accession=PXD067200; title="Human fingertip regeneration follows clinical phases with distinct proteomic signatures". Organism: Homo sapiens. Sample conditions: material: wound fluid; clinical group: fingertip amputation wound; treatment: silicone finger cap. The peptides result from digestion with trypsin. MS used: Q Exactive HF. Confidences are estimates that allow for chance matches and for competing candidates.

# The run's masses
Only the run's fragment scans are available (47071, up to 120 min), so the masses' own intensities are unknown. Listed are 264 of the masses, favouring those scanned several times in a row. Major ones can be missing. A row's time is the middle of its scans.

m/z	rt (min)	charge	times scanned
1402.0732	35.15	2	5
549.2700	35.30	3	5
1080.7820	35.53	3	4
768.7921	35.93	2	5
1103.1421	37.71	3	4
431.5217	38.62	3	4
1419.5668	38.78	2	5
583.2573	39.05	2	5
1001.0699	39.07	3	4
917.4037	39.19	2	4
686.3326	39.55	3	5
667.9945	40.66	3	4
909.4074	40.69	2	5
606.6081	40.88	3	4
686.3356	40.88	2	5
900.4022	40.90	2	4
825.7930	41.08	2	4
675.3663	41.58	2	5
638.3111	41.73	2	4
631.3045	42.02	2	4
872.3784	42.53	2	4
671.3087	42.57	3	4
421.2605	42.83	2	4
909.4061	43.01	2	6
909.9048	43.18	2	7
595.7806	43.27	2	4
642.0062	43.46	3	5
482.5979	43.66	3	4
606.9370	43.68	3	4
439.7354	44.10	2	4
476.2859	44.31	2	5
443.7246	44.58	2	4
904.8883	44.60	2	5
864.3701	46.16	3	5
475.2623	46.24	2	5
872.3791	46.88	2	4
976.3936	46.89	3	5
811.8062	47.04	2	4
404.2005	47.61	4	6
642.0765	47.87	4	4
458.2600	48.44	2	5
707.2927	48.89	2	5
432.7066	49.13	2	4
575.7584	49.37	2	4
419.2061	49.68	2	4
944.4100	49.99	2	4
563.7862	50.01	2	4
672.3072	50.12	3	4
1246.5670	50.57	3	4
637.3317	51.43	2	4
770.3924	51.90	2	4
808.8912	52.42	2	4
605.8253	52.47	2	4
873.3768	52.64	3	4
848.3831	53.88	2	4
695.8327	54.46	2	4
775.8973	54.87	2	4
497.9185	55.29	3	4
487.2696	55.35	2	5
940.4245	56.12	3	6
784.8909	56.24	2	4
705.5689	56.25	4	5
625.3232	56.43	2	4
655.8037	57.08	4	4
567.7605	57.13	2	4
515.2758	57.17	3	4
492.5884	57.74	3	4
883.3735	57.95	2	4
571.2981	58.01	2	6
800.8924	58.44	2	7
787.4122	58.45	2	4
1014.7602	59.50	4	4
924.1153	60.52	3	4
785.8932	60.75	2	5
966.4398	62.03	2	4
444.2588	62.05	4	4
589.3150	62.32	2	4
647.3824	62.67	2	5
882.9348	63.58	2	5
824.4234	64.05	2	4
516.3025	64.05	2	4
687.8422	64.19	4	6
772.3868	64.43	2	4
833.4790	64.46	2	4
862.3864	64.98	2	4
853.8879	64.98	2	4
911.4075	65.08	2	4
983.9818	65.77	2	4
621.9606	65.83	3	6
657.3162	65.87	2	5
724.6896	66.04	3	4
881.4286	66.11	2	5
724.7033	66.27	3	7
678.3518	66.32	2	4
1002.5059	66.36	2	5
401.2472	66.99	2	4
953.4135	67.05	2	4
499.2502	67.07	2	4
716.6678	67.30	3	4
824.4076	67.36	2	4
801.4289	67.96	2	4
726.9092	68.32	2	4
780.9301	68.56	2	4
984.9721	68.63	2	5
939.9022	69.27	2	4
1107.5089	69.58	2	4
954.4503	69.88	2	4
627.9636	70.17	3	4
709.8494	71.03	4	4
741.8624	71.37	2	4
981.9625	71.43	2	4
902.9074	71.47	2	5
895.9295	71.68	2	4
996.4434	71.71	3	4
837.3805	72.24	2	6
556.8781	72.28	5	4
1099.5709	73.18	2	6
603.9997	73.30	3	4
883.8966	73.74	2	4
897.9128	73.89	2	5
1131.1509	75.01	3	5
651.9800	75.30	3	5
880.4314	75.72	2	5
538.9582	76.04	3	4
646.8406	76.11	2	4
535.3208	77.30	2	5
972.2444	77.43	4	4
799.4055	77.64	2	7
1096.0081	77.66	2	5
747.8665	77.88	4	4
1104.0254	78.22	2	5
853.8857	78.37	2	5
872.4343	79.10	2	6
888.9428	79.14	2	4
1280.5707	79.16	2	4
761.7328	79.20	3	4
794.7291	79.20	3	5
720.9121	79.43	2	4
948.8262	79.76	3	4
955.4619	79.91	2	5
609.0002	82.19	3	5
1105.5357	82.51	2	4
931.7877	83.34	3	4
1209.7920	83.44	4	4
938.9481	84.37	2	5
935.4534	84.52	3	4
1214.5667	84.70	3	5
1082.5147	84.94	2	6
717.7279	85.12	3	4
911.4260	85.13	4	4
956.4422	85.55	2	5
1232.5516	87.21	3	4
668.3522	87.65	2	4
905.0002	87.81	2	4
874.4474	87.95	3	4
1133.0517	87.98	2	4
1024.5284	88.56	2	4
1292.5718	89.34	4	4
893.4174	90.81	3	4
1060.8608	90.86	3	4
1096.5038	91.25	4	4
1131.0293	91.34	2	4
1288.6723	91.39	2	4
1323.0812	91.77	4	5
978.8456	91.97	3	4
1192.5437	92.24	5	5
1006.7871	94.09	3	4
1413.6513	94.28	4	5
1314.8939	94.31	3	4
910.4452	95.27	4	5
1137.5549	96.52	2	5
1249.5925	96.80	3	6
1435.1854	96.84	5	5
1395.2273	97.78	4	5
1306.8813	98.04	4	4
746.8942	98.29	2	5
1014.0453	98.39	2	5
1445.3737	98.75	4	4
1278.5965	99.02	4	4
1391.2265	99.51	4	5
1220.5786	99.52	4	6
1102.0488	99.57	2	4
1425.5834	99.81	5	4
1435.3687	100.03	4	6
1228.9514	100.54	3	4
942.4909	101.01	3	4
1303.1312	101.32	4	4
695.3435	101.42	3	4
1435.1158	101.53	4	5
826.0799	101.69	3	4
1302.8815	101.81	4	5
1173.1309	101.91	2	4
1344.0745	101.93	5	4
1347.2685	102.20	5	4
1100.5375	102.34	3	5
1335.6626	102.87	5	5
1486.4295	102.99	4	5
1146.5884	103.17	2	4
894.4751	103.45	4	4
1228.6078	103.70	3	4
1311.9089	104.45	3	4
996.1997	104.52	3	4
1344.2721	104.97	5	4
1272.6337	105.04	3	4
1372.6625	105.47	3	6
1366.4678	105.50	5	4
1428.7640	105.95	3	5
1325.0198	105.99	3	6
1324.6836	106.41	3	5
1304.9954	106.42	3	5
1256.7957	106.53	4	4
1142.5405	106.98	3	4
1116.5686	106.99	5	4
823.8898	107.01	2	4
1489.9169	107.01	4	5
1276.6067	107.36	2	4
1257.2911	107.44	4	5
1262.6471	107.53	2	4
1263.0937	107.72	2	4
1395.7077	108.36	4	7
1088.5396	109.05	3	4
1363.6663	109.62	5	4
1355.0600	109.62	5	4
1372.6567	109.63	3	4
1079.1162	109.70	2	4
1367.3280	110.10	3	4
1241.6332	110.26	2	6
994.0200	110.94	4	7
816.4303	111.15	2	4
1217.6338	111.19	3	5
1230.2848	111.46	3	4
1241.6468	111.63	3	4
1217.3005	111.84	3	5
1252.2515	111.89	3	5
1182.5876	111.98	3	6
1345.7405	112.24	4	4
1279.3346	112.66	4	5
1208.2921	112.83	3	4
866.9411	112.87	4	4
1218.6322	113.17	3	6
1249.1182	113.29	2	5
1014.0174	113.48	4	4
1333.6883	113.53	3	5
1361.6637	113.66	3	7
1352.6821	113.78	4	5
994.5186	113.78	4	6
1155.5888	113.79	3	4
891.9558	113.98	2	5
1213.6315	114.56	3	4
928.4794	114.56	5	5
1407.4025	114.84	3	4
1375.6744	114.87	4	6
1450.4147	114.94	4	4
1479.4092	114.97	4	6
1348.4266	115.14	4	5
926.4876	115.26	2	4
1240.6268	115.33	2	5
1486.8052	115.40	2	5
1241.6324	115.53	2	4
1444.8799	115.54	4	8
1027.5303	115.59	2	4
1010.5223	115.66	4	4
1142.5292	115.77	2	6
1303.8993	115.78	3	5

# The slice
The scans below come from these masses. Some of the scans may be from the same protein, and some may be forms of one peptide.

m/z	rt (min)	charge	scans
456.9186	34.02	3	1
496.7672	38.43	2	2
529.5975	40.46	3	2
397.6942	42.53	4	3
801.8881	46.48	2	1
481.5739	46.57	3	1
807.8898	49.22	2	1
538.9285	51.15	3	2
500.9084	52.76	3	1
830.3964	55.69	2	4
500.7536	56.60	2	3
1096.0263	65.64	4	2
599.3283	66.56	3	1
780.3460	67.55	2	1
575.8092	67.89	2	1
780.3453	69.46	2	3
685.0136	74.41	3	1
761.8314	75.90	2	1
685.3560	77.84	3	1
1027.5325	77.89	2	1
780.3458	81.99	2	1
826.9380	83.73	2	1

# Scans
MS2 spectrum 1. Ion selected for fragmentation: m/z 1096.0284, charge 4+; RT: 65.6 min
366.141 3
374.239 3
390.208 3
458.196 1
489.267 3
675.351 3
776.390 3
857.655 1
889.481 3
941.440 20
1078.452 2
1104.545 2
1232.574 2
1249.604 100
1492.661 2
Annotated peaks:
- y6+, 776.390
- y10-NH3+, 1232.574
- y10+, 1249.604
Match: AKVLEVHATVFC(+57.02)PPLRFDYHPHDGDEVAEIC(+57.02)VEMELR selected as M+2
How sure: 0.60
Not ruled out: TTGASFEKAQQEFATGVM(+15.99)SNKTVQTAAANAASTAASSAAQNAFK [0.05]

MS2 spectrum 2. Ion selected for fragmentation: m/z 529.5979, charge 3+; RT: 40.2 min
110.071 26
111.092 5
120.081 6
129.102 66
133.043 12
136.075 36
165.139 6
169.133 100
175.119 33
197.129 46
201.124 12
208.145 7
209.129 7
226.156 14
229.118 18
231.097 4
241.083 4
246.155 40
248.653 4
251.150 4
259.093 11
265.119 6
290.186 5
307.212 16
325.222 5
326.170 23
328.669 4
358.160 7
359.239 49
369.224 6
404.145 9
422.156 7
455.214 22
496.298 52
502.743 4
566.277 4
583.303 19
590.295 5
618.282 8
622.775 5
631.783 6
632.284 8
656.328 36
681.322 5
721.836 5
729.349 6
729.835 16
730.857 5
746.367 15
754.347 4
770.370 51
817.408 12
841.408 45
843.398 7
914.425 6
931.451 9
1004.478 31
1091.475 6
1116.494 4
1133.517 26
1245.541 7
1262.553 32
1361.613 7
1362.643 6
Annotated peaks:
- imm(H), 110.071
- imm(C(cam)), 133.043
- imm(Y), 136.075
- internal PV-CO, 169.133
- y1+, 175.119
- internal PV, 197.129
- internal VE-CO, 201.124
- b2-H2O+, 208.145
- b2-NH3+, 209.129
- b2+, 226.156
- internal VE, 229.118
- internal EE-CO, 231.097
- internal EE-H2O, 241.083
- y2+, 246.155
- y4++, 248.653
- internal HL, 251.150
- internal EE, 259.093
- b3-H2O+, 307.212
- b3+, 325.222
- internal PVE, 326.170
- y5++, 328.669
- internal VEE, 358.160
- y3+, 359.239
- internal EEY-H2O, 404.145
- internal EEY, 422.156
- internal PVEE, 455.214
- y4+, 496.298
- y8++, 502.743
- b5-NH3+, 566.277
- b5+, 583.303
- y10-H2O++, 622.775
- y10++, 631.783
- y10++ M+1, 632.284
- y5+, 656.328
- y11++, 681.322
- b6-NH3+, 729.349
- y12++, 729.835
- b6+, 746.367
- y6+, 770.370
- b7+, 817.408
- y7+, 841.408
- b8-NH3+, 914.425
- b8+, 931.451
- y8+, 1004.478
- b9+, 1091.475
- y9-NH3+, 1116.494
- y9+, 1133.517
- y10-NH3+, 1245.541
- y10+, 1262.553
- y11+, 1361.613
Match: KPVEEYANC(+57.02)HLAR
How sure: 0.99
Not ruled out: -

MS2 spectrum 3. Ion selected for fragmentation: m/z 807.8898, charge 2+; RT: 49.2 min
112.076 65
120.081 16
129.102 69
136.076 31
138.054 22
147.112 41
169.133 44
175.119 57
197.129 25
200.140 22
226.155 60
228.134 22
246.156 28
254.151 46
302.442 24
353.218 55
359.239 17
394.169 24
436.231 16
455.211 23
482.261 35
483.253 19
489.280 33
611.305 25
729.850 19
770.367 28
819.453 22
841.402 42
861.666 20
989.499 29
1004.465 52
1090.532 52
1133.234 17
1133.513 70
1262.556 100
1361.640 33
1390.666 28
Relative to scan 2, the neutral mass is about 27.99 Da heavier. Recurring here: scan 2's y3+, y6+, y7+, y8+, y9+, y10+, y11+ and y12++. Moved by the same mass: that scan's b2+ to 254.151, b3+ to 353.218, b5+ to 611.305.
Annotated peaks:
- a1+, 129.102
- imm(Y), 136.076
- internal PV-CO, 169.133
- y1+, 175.119
- internal PV, 197.129
- a2+, 226.155
- y2+, 246.156
- b2+, 254.151
- b3+, 353.218
- y3+, 359.239
- internal PVEE, 455.211
- b4+, 482.261
- b5+, 611.305
- y12++, 729.850
- y6+, 770.367
- y7+, 841.402
- y8+, 1004.465
- y9+, 1133.513
- y10+, 1262.556
- y11+, 1361.640
Match: K(+27.99)PVEEYANC(+57.02)HLAR
How sure: 0.85
Not ruled out: -

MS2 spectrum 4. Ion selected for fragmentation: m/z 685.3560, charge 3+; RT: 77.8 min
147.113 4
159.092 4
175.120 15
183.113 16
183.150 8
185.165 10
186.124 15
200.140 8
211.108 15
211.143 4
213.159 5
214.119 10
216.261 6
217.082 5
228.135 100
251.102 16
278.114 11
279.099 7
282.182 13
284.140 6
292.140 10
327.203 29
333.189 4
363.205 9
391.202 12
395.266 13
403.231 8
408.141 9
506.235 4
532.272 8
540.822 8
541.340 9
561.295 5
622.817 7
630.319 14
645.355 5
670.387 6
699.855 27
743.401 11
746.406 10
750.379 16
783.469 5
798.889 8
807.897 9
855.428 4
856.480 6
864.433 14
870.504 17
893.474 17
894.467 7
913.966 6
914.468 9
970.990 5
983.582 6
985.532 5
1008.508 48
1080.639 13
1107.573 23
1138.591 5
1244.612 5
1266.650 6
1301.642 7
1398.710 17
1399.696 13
Annotated peaks:
- y1+, 175.120
- a2+, 186.124
- b2+, 214.119
- internal PGH, 292.140
- b3+, 327.203
- y3+, 403.231
- internal PGHVD, 506.235
- y4+, 532.272
- y10++, 622.817
- y5+, 645.355
- y12++, 699.855
- y6+, 746.406
- y13++, 750.379
- y14-H2O++, 798.889
- y14++, 807.897
- y15-H2O++, 855.428
- y15++, 864.433
- y7+, 893.474
- y8+, 1008.508
- y9+, 1107.573
- y10+, 1244.612
- y11+, 1301.642
- y12+, 1398.710
Match: VNLIDTPGHVDFTLEVER
How sure: 0.99
Not ruled out: -

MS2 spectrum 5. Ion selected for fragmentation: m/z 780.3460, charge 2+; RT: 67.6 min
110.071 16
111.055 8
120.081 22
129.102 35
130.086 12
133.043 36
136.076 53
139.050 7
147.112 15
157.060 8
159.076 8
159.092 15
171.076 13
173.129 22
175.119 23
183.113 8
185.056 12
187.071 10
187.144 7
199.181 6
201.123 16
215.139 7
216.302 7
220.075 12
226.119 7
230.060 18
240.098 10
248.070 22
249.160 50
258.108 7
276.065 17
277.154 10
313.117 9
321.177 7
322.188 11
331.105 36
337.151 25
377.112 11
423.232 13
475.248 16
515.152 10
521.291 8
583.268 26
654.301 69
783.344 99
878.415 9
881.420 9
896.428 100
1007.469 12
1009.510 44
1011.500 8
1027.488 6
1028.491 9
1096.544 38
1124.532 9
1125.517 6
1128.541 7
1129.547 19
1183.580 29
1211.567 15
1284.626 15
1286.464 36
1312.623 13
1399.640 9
Annotated peaks:
- imm(F), 120.081
- a1+, 133.043
- internal SL-CO, 173.129
- y1+, 175.119
- internal SL-H2O, 183.113
- internal SL, 201.123
- a2+, 220.075
- b2-H2O+, 230.060
- b2+, 248.070
- y2+, 322.188
- b3-H2O+, 331.105
- y3+, 423.232
- y4+, 583.268
- y5+, 654.301
- y6+, 783.344
- y7-H2O+, 878.415
- y7+, 896.428
- y8+, 1009.510
- y9+, 1096.544
- y10+, 1211.567
- y11+, 1312.623
- y12+, 1399.640
Match: C(+57.02)STS(+27.99)SLLEAC(+57.02)TFR
How sure: 0.55
Not ruled out: C(+57.02)ST(+27.99)SSLLEAC(+57.02)TFR [0.25]

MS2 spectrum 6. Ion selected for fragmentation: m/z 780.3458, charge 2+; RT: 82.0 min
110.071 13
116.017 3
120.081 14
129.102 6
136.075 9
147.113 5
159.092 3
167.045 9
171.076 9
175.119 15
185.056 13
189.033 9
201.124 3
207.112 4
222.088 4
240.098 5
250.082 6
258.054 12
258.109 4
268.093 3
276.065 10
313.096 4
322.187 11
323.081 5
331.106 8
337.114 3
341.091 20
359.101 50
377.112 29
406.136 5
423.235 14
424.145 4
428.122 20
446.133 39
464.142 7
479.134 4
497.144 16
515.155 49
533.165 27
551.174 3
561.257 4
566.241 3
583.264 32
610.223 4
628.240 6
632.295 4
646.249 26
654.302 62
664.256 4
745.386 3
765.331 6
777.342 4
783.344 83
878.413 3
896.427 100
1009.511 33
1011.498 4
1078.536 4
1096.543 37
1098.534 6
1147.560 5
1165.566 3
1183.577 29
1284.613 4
Annotated peaks:
- imm(F), 120.081
- y1+, 175.119
- b1+, 189.033
- internal SL, 201.124
- b2-H2O+, 258.054
- b2+, 276.065
- y2+, 322.187
- b3-H2O+, 359.101
- b3+, 377.112
- y3+, 423.235
- b4-H2O+, 446.133
- b4+, 464.142
- b5-H2O+, 533.165
- b5+, 551.174
- y4-NH3+, 566.241
- y4+, 583.264
- b6-H2O+, 646.249
- y5+, 654.302
- b6+, 664.256
- y6-H2O+, 765.331
- b7+, 777.342
- y6+, 783.344
- y7-H2O+, 878.413
- y7+, 896.427
- y8+, 1009.511
- y9-H2O+, 1078.536
- y9+, 1096.543
- y10-H2O+, 1165.566
- y10+, 1183.577
- y11+, 1284.613
Match: (+27.99)-C(+57.02)STSSLLEAC(+57.02)TFR
How sure: 0.90
Not ruled out: -

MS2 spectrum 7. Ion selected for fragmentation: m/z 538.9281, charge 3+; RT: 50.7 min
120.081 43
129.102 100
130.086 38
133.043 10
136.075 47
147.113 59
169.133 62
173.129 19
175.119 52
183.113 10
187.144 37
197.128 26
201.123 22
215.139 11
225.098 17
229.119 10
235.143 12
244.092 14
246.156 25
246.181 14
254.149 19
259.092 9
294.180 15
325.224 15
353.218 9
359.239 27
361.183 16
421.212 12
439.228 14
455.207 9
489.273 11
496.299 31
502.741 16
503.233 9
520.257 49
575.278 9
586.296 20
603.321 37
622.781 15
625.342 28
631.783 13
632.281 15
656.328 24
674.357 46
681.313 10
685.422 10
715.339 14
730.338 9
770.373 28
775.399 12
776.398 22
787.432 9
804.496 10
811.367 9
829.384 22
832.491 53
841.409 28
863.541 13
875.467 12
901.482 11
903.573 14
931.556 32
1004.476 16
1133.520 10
Same neutral mass as scan 3, in a different charge state. Recurring here: scan 3's b3+, y1+, y2+, y3+, y6+, y7+, y8+ and y9+.
Annotated peaks:
- a1+, 129.102
- imm(C(cam)), 133.043
- imm(Y), 136.075
- y1+, 175.119
- y2+, 246.156
- b2+, 254.149
- a3+, 325.224
- b3+, 353.218
- y3+, 359.239
- y7++, 421.212
- y4+, 496.299
- y8++, 502.741
- y10-H2O++, 622.781
- y10++, 631.783
- y10++ M+1, 632.281
- y5+, 656.328
- y11++, 681.313
- y6+, 770.373
- y7+, 841.409
- y8+, 1004.476
- y9+, 1133.520
Match: K(+27.99)PVEEYANC(+57.02)HLAR
How sure: 0.85
Not ruled out: -

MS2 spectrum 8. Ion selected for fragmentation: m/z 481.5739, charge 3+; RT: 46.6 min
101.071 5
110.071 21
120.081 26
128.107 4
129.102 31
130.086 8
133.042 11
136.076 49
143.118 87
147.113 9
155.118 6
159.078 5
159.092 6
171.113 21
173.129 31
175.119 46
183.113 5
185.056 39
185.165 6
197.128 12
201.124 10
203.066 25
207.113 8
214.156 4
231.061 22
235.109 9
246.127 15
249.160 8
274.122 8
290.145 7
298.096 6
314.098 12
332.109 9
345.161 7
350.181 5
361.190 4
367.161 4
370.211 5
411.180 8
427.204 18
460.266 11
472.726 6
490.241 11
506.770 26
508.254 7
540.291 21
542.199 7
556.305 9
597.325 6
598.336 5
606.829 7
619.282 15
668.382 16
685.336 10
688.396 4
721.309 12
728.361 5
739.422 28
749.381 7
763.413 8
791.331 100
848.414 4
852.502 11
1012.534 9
Annotated peaks:
- imm(H), 110.071
- imm(C(cam)), 133.042
- y1+, 175.119
- a2+, 203.066
- b2+, 231.061
- y2+, 290.145
- b3-H2O+, 314.098
- b3+, 332.109
- internal C(+57.02)LA, 345.161
- y6++, 370.211
- y3+, 427.204
- y8++, 506.770
- y4+, 540.291
- y9++, 556.305
- y10++, 606.829
- y5+, 668.382
- y6+, 739.422
- y7+, 852.502
- y8+, 1012.534
Match: DDTVC(+57.02)LAKLHDR
How sure: 0.99
Not ruled out: -

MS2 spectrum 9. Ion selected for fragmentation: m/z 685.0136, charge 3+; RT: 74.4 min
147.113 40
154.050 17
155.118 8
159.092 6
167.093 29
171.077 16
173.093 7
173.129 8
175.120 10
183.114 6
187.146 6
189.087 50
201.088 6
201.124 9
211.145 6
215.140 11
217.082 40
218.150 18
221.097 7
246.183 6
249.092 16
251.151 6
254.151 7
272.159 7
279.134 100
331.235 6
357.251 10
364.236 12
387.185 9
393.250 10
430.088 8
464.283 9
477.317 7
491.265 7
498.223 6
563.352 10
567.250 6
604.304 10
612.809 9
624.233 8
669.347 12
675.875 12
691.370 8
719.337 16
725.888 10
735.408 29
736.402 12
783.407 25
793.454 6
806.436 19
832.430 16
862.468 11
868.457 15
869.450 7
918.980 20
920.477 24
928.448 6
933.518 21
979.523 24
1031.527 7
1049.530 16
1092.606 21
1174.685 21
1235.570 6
Annotated peaks:
- y1+, 147.113
- a2+, 189.087
- y2-NH3+, 201.124
- b2+, 217.082
- y2+, 218.150
- y3+, 331.235
- internal TK(+42.01)D, 387.185
- y4+, 491.265
- y10++, 612.809
- y11++, 669.347
- y12++, 725.888
- y13++, 783.407
- y14++, 868.457
- y15++, 918.980
Match: SETK(+42.01)DLLFRDDTVC(+57.02)LAK
How sure: 0.90
Not ruled out: -

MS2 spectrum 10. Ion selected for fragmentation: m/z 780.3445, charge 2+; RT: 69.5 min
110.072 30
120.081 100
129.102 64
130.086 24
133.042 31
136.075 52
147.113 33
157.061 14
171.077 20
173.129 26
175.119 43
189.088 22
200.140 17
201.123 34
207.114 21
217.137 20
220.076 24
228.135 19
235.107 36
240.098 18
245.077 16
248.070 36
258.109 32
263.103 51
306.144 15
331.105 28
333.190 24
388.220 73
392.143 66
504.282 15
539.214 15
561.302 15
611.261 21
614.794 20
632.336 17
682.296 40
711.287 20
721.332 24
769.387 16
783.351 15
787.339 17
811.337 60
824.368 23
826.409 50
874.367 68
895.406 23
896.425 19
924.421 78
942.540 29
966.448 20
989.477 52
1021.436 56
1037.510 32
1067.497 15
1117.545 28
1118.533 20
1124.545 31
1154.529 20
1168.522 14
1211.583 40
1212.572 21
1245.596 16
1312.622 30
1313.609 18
Annotated peaks:
- imm(F), 120.081
- a1+, 133.042
- y1+, 175.119
- a2+, 220.076
- b2+, 248.070
- b3-H2O+, 331.105
- y4+, 611.261
- y5+, 682.296
- y6+, 811.337
- y7+, 924.421
- y8+, 1037.510
- y9+, 1124.545
- y10+, 1211.583
- y11+, 1312.622
Match: C(+57.02)STSSLLEAC(+57.02)T(+27.99)FR
How sure: 0.90
Not ruled out: -

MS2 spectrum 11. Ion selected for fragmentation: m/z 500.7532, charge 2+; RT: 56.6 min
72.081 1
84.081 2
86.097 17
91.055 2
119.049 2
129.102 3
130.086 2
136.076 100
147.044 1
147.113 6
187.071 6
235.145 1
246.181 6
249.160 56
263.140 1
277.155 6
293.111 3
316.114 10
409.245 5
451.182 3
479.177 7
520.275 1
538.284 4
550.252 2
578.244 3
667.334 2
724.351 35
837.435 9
Annotated peaks:
- imm(V), 72.081
- imm(K-NH3), 84.081
- imm(L/I), 86.097
- y1-H2O+, 129.102
- y1-NH3+, 130.086
- imm(Y), 136.076
- y1+, 147.113
- internal GE, 187.071
- internal YV-CO, 235.145
- y2+, 246.181
- a2+, 249.160
- internal YV, 263.140
- b2+, 277.155
- internal EY, 293.111
- internal GEE, 316.114
- y3+, 409.245
- internal GEEY, 479.177
- y4-H2O+, 520.275
- y4+, 538.284
- y5+, 667.334
- y6+, 724.351
- y7+, 837.435
Match: YLGEEYVK
How sure: 0.99
Not ruled out: -

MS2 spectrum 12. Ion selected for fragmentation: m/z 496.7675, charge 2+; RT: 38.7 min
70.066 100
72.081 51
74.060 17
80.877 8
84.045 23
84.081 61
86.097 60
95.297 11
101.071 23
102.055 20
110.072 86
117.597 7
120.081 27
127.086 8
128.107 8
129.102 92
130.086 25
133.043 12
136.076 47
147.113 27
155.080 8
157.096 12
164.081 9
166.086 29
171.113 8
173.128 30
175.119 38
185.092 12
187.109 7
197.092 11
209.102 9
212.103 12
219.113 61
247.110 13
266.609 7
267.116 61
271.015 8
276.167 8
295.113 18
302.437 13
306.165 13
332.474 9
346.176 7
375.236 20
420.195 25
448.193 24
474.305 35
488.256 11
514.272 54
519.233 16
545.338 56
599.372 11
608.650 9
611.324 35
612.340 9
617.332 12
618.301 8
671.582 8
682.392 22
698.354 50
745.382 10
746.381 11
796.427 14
Annotated peaks:
- imm(P), 70.066
- imm(V), 72.081
- imm(T), 74.060
- imm(H), 110.072
- y1+, 175.119
- b2+, 197.092
- y2+, 276.167
- y3+, 375.236
- b4+, 448.193
- y4+, 474.305
- parent-NH3++, 488.256
- b5+, 519.233
- y5+, 545.338
- b6+, 618.301
- y6+, 682.392
Match: (+27.99)-APNHAVVTR
How sure: 0.85
Not ruled out: -

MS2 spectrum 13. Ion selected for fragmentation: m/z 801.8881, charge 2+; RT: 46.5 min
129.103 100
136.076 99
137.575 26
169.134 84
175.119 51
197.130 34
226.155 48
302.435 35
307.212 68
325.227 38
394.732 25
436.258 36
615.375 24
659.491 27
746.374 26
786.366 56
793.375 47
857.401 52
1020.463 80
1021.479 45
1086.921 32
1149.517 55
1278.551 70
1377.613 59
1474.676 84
Against scan 2, this peptide measures about 15.99 Da heavier. Shared peaks include that scan's b2+, b3+, b6+ and y1+. Moved by the same mass: scan 2's y6+ to 786.366, y7+ to 857.401, y8+ to 1020.463, y9+ to 1149.517, y10+ to 1278.551.
Annotated peaks:
- imm(Y), 136.076
- internal PV-CO, 169.134
- y1+, 175.119
- internal PV, 197.130
- b2+, 226.155
- b3-H2O+, 307.212
- b3+, 325.227
- b4-H2O+, 436.258
- b6+, 746.374
- y6+, 786.366
- parent-NH3++, 793.375
- y7+, 857.401
- y8+, 1020.463
- y9+, 1149.517
- y10+, 1278.551
- y11+, 1377.613
- y12+, 1474.676
Match: KPVEEYANC(+57.02)H(+15.99)LAR
How sure: 0.70
Not ruled out: -

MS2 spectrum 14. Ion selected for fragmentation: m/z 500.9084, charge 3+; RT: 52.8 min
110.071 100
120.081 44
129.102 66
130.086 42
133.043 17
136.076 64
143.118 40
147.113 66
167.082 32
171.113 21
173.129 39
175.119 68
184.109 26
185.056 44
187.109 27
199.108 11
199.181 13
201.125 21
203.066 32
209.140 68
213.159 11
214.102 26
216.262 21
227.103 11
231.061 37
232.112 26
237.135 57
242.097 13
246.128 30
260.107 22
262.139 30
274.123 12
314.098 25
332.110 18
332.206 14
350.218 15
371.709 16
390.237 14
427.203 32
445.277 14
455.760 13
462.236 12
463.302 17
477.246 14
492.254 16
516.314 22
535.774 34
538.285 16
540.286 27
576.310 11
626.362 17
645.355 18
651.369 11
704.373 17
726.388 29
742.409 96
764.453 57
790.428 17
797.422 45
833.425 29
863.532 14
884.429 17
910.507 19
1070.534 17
Against scan 8, this peptide measures about 58.00 Da heavier. Recurring here: that scan's b2+, b3+, y1+, y3+ and y4+. Shifted by that mass, divided by the ion's charge: that scan's y5+ to 726.388, y6+ to 797.422, y7+ to 910.507, y8+ to 1070.534, y8++ to 535.774.
Annotated peaks:
- imm(H), 110.071
- imm(C(cam)), 133.043
- y1+, 175.119
- a2+, 203.066
- y3++, 214.102
- b2+, 231.061
- y4-NH3++, 262.139
- b3-H2O+, 314.098
- b3+, 332.110
- y3+, 427.203
- y7++, 455.760
- y8++, 535.774
- y4+, 540.286
- y9-H2O++, 576.310
- y5+, 726.388
- y6+, 797.422
- y7+, 910.507
- y8+, 1070.534
Match: DDTVC(+57.02)LAK(+58.01)LHDR
How sure: 0.75
Not ruled out: -

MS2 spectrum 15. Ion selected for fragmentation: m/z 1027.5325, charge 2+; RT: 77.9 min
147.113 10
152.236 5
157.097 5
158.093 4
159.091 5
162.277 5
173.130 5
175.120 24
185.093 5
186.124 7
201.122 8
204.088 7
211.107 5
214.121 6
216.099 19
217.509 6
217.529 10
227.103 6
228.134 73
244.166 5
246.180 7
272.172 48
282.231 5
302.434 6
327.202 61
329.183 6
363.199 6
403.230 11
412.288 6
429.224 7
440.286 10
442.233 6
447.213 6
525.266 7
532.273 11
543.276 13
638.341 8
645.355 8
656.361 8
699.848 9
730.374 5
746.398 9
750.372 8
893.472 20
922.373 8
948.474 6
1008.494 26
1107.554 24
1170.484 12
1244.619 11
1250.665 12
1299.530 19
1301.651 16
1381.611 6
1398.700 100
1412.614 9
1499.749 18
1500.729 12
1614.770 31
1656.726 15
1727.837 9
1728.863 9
Same neutral mass as scan 4, in a different charge state and at about the same time. Recurring here: scan 4's y7+, y8+, y9+, y10+, y11+, y12+, y12++ and y13++.
Annotated peaks:
- y1-NH3+, 158.093
- y1+, 175.120
- a2+, 186.124
- b2+, 214.121
- internal NL, 228.134
- b3+, 327.202
- y3+, 403.230
- a4+, 412.288
- b4+, 440.286
- y4+, 532.273
- b6-H2O+, 638.341
- y5+, 645.355
- b6+, 656.361
- y12++, 699.848
- y6+, 746.398
- y13++, 750.372
- y7+, 893.472
- y8+, 1008.494
- y9+, 1107.554
- y10+, 1244.619
- y11+, 1301.651
- y12+, 1398.700
- y13+, 1499.749
- y14+, 1614.770
- y15+, 1727.837
Match: VNLIDTPGHVDFTLEVER
How sure: 0.99
Not ruled out: -

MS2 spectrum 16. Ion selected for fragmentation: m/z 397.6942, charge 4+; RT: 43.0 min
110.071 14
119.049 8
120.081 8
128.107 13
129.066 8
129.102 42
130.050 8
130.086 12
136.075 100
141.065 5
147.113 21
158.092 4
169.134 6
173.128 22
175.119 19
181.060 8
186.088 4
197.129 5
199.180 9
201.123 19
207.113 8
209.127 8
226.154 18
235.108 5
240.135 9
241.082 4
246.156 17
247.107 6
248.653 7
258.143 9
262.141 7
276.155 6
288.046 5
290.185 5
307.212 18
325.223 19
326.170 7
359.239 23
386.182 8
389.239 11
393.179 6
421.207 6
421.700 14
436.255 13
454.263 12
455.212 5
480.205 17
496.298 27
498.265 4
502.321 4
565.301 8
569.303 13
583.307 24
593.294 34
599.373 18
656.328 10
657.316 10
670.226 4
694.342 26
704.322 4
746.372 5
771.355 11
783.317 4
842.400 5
Compared with scan 2, the neutral mass is about 0.98 Da heavier. Recurring here: scan 2's b5+, b6+, y1+, y2+, y3+, y4+, y4++ and y5+. Shifted by that mass: that scan's y6+ to 771.355, y7+ to 842.400.
Annotated peaks:
- imm(H), 110.071
- imm(Y), 136.075
- y1-NH3+, 158.092
- internal PV-CO, 169.134
- y1+, 175.119
- internal PV, 197.129
- internal YA-CO, 207.113
- b2-NH3+, 209.127
- b2+, 226.154
- internal YA, 235.108
- y2+, 246.156
- y4++, 248.653
- b3-H2O+, 307.212
- b3+, 325.223
- internal PVE, 326.170
- y3+, 359.239
- y6++, 386.182
- y7++, 421.700
- b4-H2O+, 436.255
- b4+, 454.263
- internal PVEE, 455.212
- y4+, 496.298
- b5-H2O+, 565.301
- b5+, 583.307
- y5+, 656.328
- b6+, 746.372
- y6+, 771.355
- y7+, 842.400
Match: KPVEEYAN(+0.98)C(+57.02)HLAR
How sure: 0.90
Not ruled out: -

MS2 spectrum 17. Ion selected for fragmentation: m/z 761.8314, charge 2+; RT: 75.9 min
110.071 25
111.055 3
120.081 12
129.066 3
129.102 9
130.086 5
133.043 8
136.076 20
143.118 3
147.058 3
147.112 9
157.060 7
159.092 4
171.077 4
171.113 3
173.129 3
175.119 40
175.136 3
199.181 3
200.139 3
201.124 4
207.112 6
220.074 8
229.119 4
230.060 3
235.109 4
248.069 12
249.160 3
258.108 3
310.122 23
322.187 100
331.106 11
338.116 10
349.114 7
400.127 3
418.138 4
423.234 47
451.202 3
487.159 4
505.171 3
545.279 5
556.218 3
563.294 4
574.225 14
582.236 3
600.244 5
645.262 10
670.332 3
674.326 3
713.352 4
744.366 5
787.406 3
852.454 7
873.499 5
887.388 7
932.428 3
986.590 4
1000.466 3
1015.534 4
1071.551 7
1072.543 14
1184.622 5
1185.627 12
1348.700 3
Against scan 10, this peptide measures about 37.03 Da lighter. Recurring here: that scan's b2+ and y1+. Moved by the same mass: that scan's y4+ to 574.225, y5+ to 645.262, y7+ to 887.388, y8+ to 1000.466.
Annotated peaks:
- imm(F), 120.081
- a1+, 133.043
- internal SL-CO, 173.129
- y1+, 175.119
- internal SL, 201.124
- a2+, 220.074
- b2-H2O+, 230.060
- b2+, 248.069
- y2+, 322.187
- b3-H2O+, 331.106
- b3+, 349.114
- b4-H2O+, 418.138
- y3+, 423.234
- b5-H2O+, 505.171
- y4-H2O+, 556.218
- y4+, 574.225
- y5+, 645.262
- y7+, 887.388
- y8+, 1000.466
Match: C(+57.02)STSSLLEAC(+47.98)TFR
How sure: 0.90
Not ruled out: -

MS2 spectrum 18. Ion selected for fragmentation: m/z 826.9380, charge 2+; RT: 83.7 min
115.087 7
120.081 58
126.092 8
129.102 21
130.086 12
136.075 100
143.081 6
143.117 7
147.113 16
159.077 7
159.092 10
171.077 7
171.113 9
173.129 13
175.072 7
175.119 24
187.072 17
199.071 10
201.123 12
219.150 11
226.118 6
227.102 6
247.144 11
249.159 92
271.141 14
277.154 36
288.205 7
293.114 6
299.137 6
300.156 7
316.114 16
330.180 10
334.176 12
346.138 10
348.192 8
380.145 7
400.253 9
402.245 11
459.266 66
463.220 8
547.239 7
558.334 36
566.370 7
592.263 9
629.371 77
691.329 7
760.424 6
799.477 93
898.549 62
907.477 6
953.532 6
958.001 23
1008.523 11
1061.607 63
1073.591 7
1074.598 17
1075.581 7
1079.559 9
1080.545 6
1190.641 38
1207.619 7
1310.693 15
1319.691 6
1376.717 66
Compared with scan 11, the neutral mass is about 652.37 Da heavier. The peaks in common include that scan's b2+. Moved by the same mass: scan 11's y1+ to 799.477 (y7+ here), y2+ to 898.549 (y8+ here), y3+ to 1061.607 (y9+ here), y4+ to 1190.641 (y10+ here), y5+ to 1319.691 (y11+ here).
Annotated peaks:
- imm(K(ac)-NH3), 126.092
- imm(Y), 136.075
- imm(K(ac)), 143.117
- internal GE-CO, 159.077
- internal LG, 171.113
- y1+, 175.119
- internal GE, 187.072
- a2+, 249.159
- internal VGN, 271.141
- b2+, 277.154
- y2+, 288.205
- internal EY, 293.114
- internal LGE, 300.156
- internal GEE, 316.114
- b3+, 334.176
- y3+, 402.245
- y4+, 459.266
- b4+, 463.220
- y5+, 558.334
- b5+, 592.263
- y6+, 629.371
- y7+, 799.477
- y8+, 898.549
- y9+, 1061.607
- y10+, 1190.641
- y11+, 1319.691
- y12+, 1376.717
Match: YLGEEYVK(+42.01)AVGNLR
How sure: 0.90
Not ruled out: -

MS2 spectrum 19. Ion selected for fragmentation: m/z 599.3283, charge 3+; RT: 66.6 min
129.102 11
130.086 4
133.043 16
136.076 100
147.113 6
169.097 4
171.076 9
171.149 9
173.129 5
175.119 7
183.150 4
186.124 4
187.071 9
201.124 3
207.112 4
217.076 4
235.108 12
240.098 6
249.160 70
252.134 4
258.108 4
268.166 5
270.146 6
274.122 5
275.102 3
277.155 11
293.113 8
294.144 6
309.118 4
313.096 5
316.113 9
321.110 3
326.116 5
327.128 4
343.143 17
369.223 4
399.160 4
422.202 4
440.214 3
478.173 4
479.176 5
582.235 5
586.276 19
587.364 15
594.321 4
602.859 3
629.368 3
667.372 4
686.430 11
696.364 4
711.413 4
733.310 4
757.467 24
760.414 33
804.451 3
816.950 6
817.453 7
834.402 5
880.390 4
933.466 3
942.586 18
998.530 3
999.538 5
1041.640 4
Relative to scan 11, this peptide measures about 795.47 Da heavier. Recurring here: that scan's b2+ and y1+. Shifted by that mass: that scan's y2+ to 1041.640 (y9+ here).
Annotated peaks:
- y1-H2O+, 129.102
- y1-NH3+, 130.086
- imm(Y), 136.076
- y1+, 147.113
- internal GE, 187.071
- a2+, 249.160
- internal EY-H2O, 275.102
- b2+, 277.155
- internal EY, 293.113
- internal GEE, 316.113
- internal GEEY, 479.176
- y5+, 587.364
- y10++, 602.859
- y11++, 667.372
- y6+, 686.430
- y7+, 757.467
- y13++, 760.414
- y14++, 816.950
- y14++ M+1, 817.453
- y8+, 942.586
- y9+, 1041.640
Match: YLGEEYVK(+57.02)AVGNLRK
How sure: 0.90
Not ruled out: -

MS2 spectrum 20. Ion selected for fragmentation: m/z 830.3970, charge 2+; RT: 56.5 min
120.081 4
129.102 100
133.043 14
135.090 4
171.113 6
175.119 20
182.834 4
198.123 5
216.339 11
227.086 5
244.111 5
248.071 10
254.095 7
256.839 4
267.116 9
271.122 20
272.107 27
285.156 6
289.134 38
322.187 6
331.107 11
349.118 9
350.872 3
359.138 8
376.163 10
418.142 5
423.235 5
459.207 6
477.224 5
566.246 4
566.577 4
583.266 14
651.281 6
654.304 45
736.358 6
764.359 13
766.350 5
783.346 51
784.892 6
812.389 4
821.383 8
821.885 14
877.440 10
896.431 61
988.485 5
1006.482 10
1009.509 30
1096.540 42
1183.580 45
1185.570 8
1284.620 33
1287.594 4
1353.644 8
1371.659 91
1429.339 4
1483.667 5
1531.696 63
Relative to scan 6, the neutral mass is about 100.10 Da heavier. Recurring here: that scan's y4+, y5+, y6+, y7+, y8+, y9+, y10+ and y11+. Moved by the same mass: scan 6's b1+ to 289.134 (b2+ here), b2+ to 376.163 (b3+ here), b5+ to 651.281 (b6+ here), b6+ to 764.359 (b7+ here), b7+ to 877.440 (b8+ here).
Annotated peaks:
- imm(F), 120.081
- imm(C(cam)), 133.043
- y1+, 175.119
- internal C(+57.02)S, 248.071
- b2-H2O+, 271.122
- b2-NH3+, 272.107
- b2+, 289.134
- y2+, 322.187
- internal C(+57.02)ST-H2O, 331.107
- internal C(+57.02)ST, 349.118
- b3-NH3+, 359.138
- b3+, 376.163
- y3+, 423.235
- b4-H2O+, 459.207
- y4-NH3+, 566.246
- y4+, 583.266
- b6+, 651.281
- y5+, 654.304
- b7+, 764.359
- y13++, 766.350
- y6+, 783.346
- parent-H2O++, 821.383
- parent-NH3++, 821.885
- b8+, 877.440
- y7+, 896.431
- b9-H2O+, 988.485
- b9+, 1006.482
- y8+, 1009.509
- y9+, 1096.540
- y10+, 1183.580
- y11+, 1284.620
- y12-H2O+, 1353.644
- y12+, 1371.659
- y13+, 1531.696
Match: KC(+57.02)STSSLLEAC(+57.02)TFR
How sure: 0.99
Not ruled out: -

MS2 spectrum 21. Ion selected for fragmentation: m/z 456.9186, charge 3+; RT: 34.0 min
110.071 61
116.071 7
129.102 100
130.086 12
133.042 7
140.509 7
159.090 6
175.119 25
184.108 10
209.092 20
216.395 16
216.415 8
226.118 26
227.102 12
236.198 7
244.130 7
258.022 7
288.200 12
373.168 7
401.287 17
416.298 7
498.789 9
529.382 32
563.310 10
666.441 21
Annotated peaks:
- imm(H), 110.071
- imm(C(cam)), 133.042
- y1+, 175.119
- b2-H2O+, 226.118
- b2-NH3+, 227.102
- b2+, 244.130
- y2+, 288.200
- b3+, 373.168
- y3+, 401.287
- y8++, 498.789
- y4+, 529.382
- y9++, 563.310
- y5+, 666.441
Match: DKEAC(+57.02)VHKILR
How sure: 0.99
Not ruled out: -

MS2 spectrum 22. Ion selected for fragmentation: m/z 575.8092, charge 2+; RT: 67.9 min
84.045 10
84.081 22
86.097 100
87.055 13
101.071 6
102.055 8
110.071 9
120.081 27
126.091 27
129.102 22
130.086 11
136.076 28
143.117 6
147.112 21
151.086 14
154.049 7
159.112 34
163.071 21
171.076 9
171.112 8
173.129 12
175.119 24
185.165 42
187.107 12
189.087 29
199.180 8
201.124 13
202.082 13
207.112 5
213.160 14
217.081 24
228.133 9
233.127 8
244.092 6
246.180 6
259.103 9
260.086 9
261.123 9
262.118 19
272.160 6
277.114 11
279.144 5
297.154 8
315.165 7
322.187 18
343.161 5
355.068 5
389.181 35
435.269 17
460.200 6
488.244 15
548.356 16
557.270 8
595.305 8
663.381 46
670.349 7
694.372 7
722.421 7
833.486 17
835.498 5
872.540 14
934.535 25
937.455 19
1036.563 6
Annotated peaks:
- imm(E-H2O), 84.045
- imm(L/I), 86.097
- imm(E), 102.055
- imm(F), 120.081
- imm(K(ac)-NH3), 126.091
- imm(K(ac)), 143.117
- y1+, 175.119
- a2+, 189.087
- b2+, 217.081
- y2+, 322.187
- y3+, 435.269
- y4+, 548.356
- y5+, 663.381
- y6+, 833.486
- y7+, 934.535
Match: SETK(+42.01)DLLFR
How sure: 0.90
Not ruled out: -

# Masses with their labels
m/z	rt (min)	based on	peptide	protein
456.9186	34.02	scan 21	DKEAC(+57.02)VHKILR	TF
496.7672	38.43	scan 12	(+27.99)-APNHAVVTR	TF
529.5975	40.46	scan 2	KPVEEYANC(+57.02)HLAR	TF
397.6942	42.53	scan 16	KPVEEYAN(+0.98)C(+57.02)HLAR	TF
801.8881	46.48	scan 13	KPVEEYANC(+57.02)H(+15.99)LAR (uncertain)	TF, if the peptide is right
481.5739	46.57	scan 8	DDTVC(+57.02)LAKLHDR	TF
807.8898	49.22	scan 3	K(+27.99)PVEEYANC(+57.02)HLAR	TF
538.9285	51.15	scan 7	K(+27.99)PVEEYANC(+57.02)HLAR	TF
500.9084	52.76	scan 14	DDTVC(+57.02)LAK(+58.01)LHDR (uncertain)	TF, if the peptide is right
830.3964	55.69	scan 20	KC(+57.02)STSSLLEAC(+57.02)TFR	TF
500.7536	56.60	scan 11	YLGEEYVK	TF
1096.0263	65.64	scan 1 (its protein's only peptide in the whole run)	AKVLEVHATVFC(+57.02)PPLRFDYHPHDGDEVAEIC(+57.02)VEMELR selected as M+2 (uncertain)	ARHGAP4, if the peptide is right (rests on one peptide)
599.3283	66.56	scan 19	YLGEEYVK(+57.02)AVGNLRK	TF
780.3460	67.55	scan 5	C(+57.02)STS(+27.99)SLLEAC(+57.02)TFR (site uncertain)	TF
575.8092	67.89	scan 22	SETK(+42.01)DLLFR	TF
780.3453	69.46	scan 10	C(+57.02)STSSLLEAC(+57.02)T(+27.99)FR	TF
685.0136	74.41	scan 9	SETK(+42.01)DLLFRDDTVC(+57.02)LAK	TF
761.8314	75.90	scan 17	C(+57.02)STSSLLEAC(+47.98)TFR	TF
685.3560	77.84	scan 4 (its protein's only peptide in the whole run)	VNLIDTPGHVDFTLEVER	GFM2 (rests on one peptide)
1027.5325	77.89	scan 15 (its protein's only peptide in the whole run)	VNLIDTPGHVDFTLEVER	GFM2 (rests on one peptide)
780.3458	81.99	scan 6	(+27.99)-C(+57.02)STSSLLEAC(+57.02)TFR	TF
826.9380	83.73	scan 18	YLGEEYVK(+42.01)AVGNLR	TF

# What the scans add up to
- Scans 2, 3, 5, 6, 7, 8, 9, 10, 11, 12, 16, 17, 18, 19, 20, 21 and 22: 11 peptides of Serotransferrin (TF, P02787). These scans cover residues 588-609, 611-621, 643-663 and 669-696 of its 698 residues. Scans 13 and 14 may belong here too.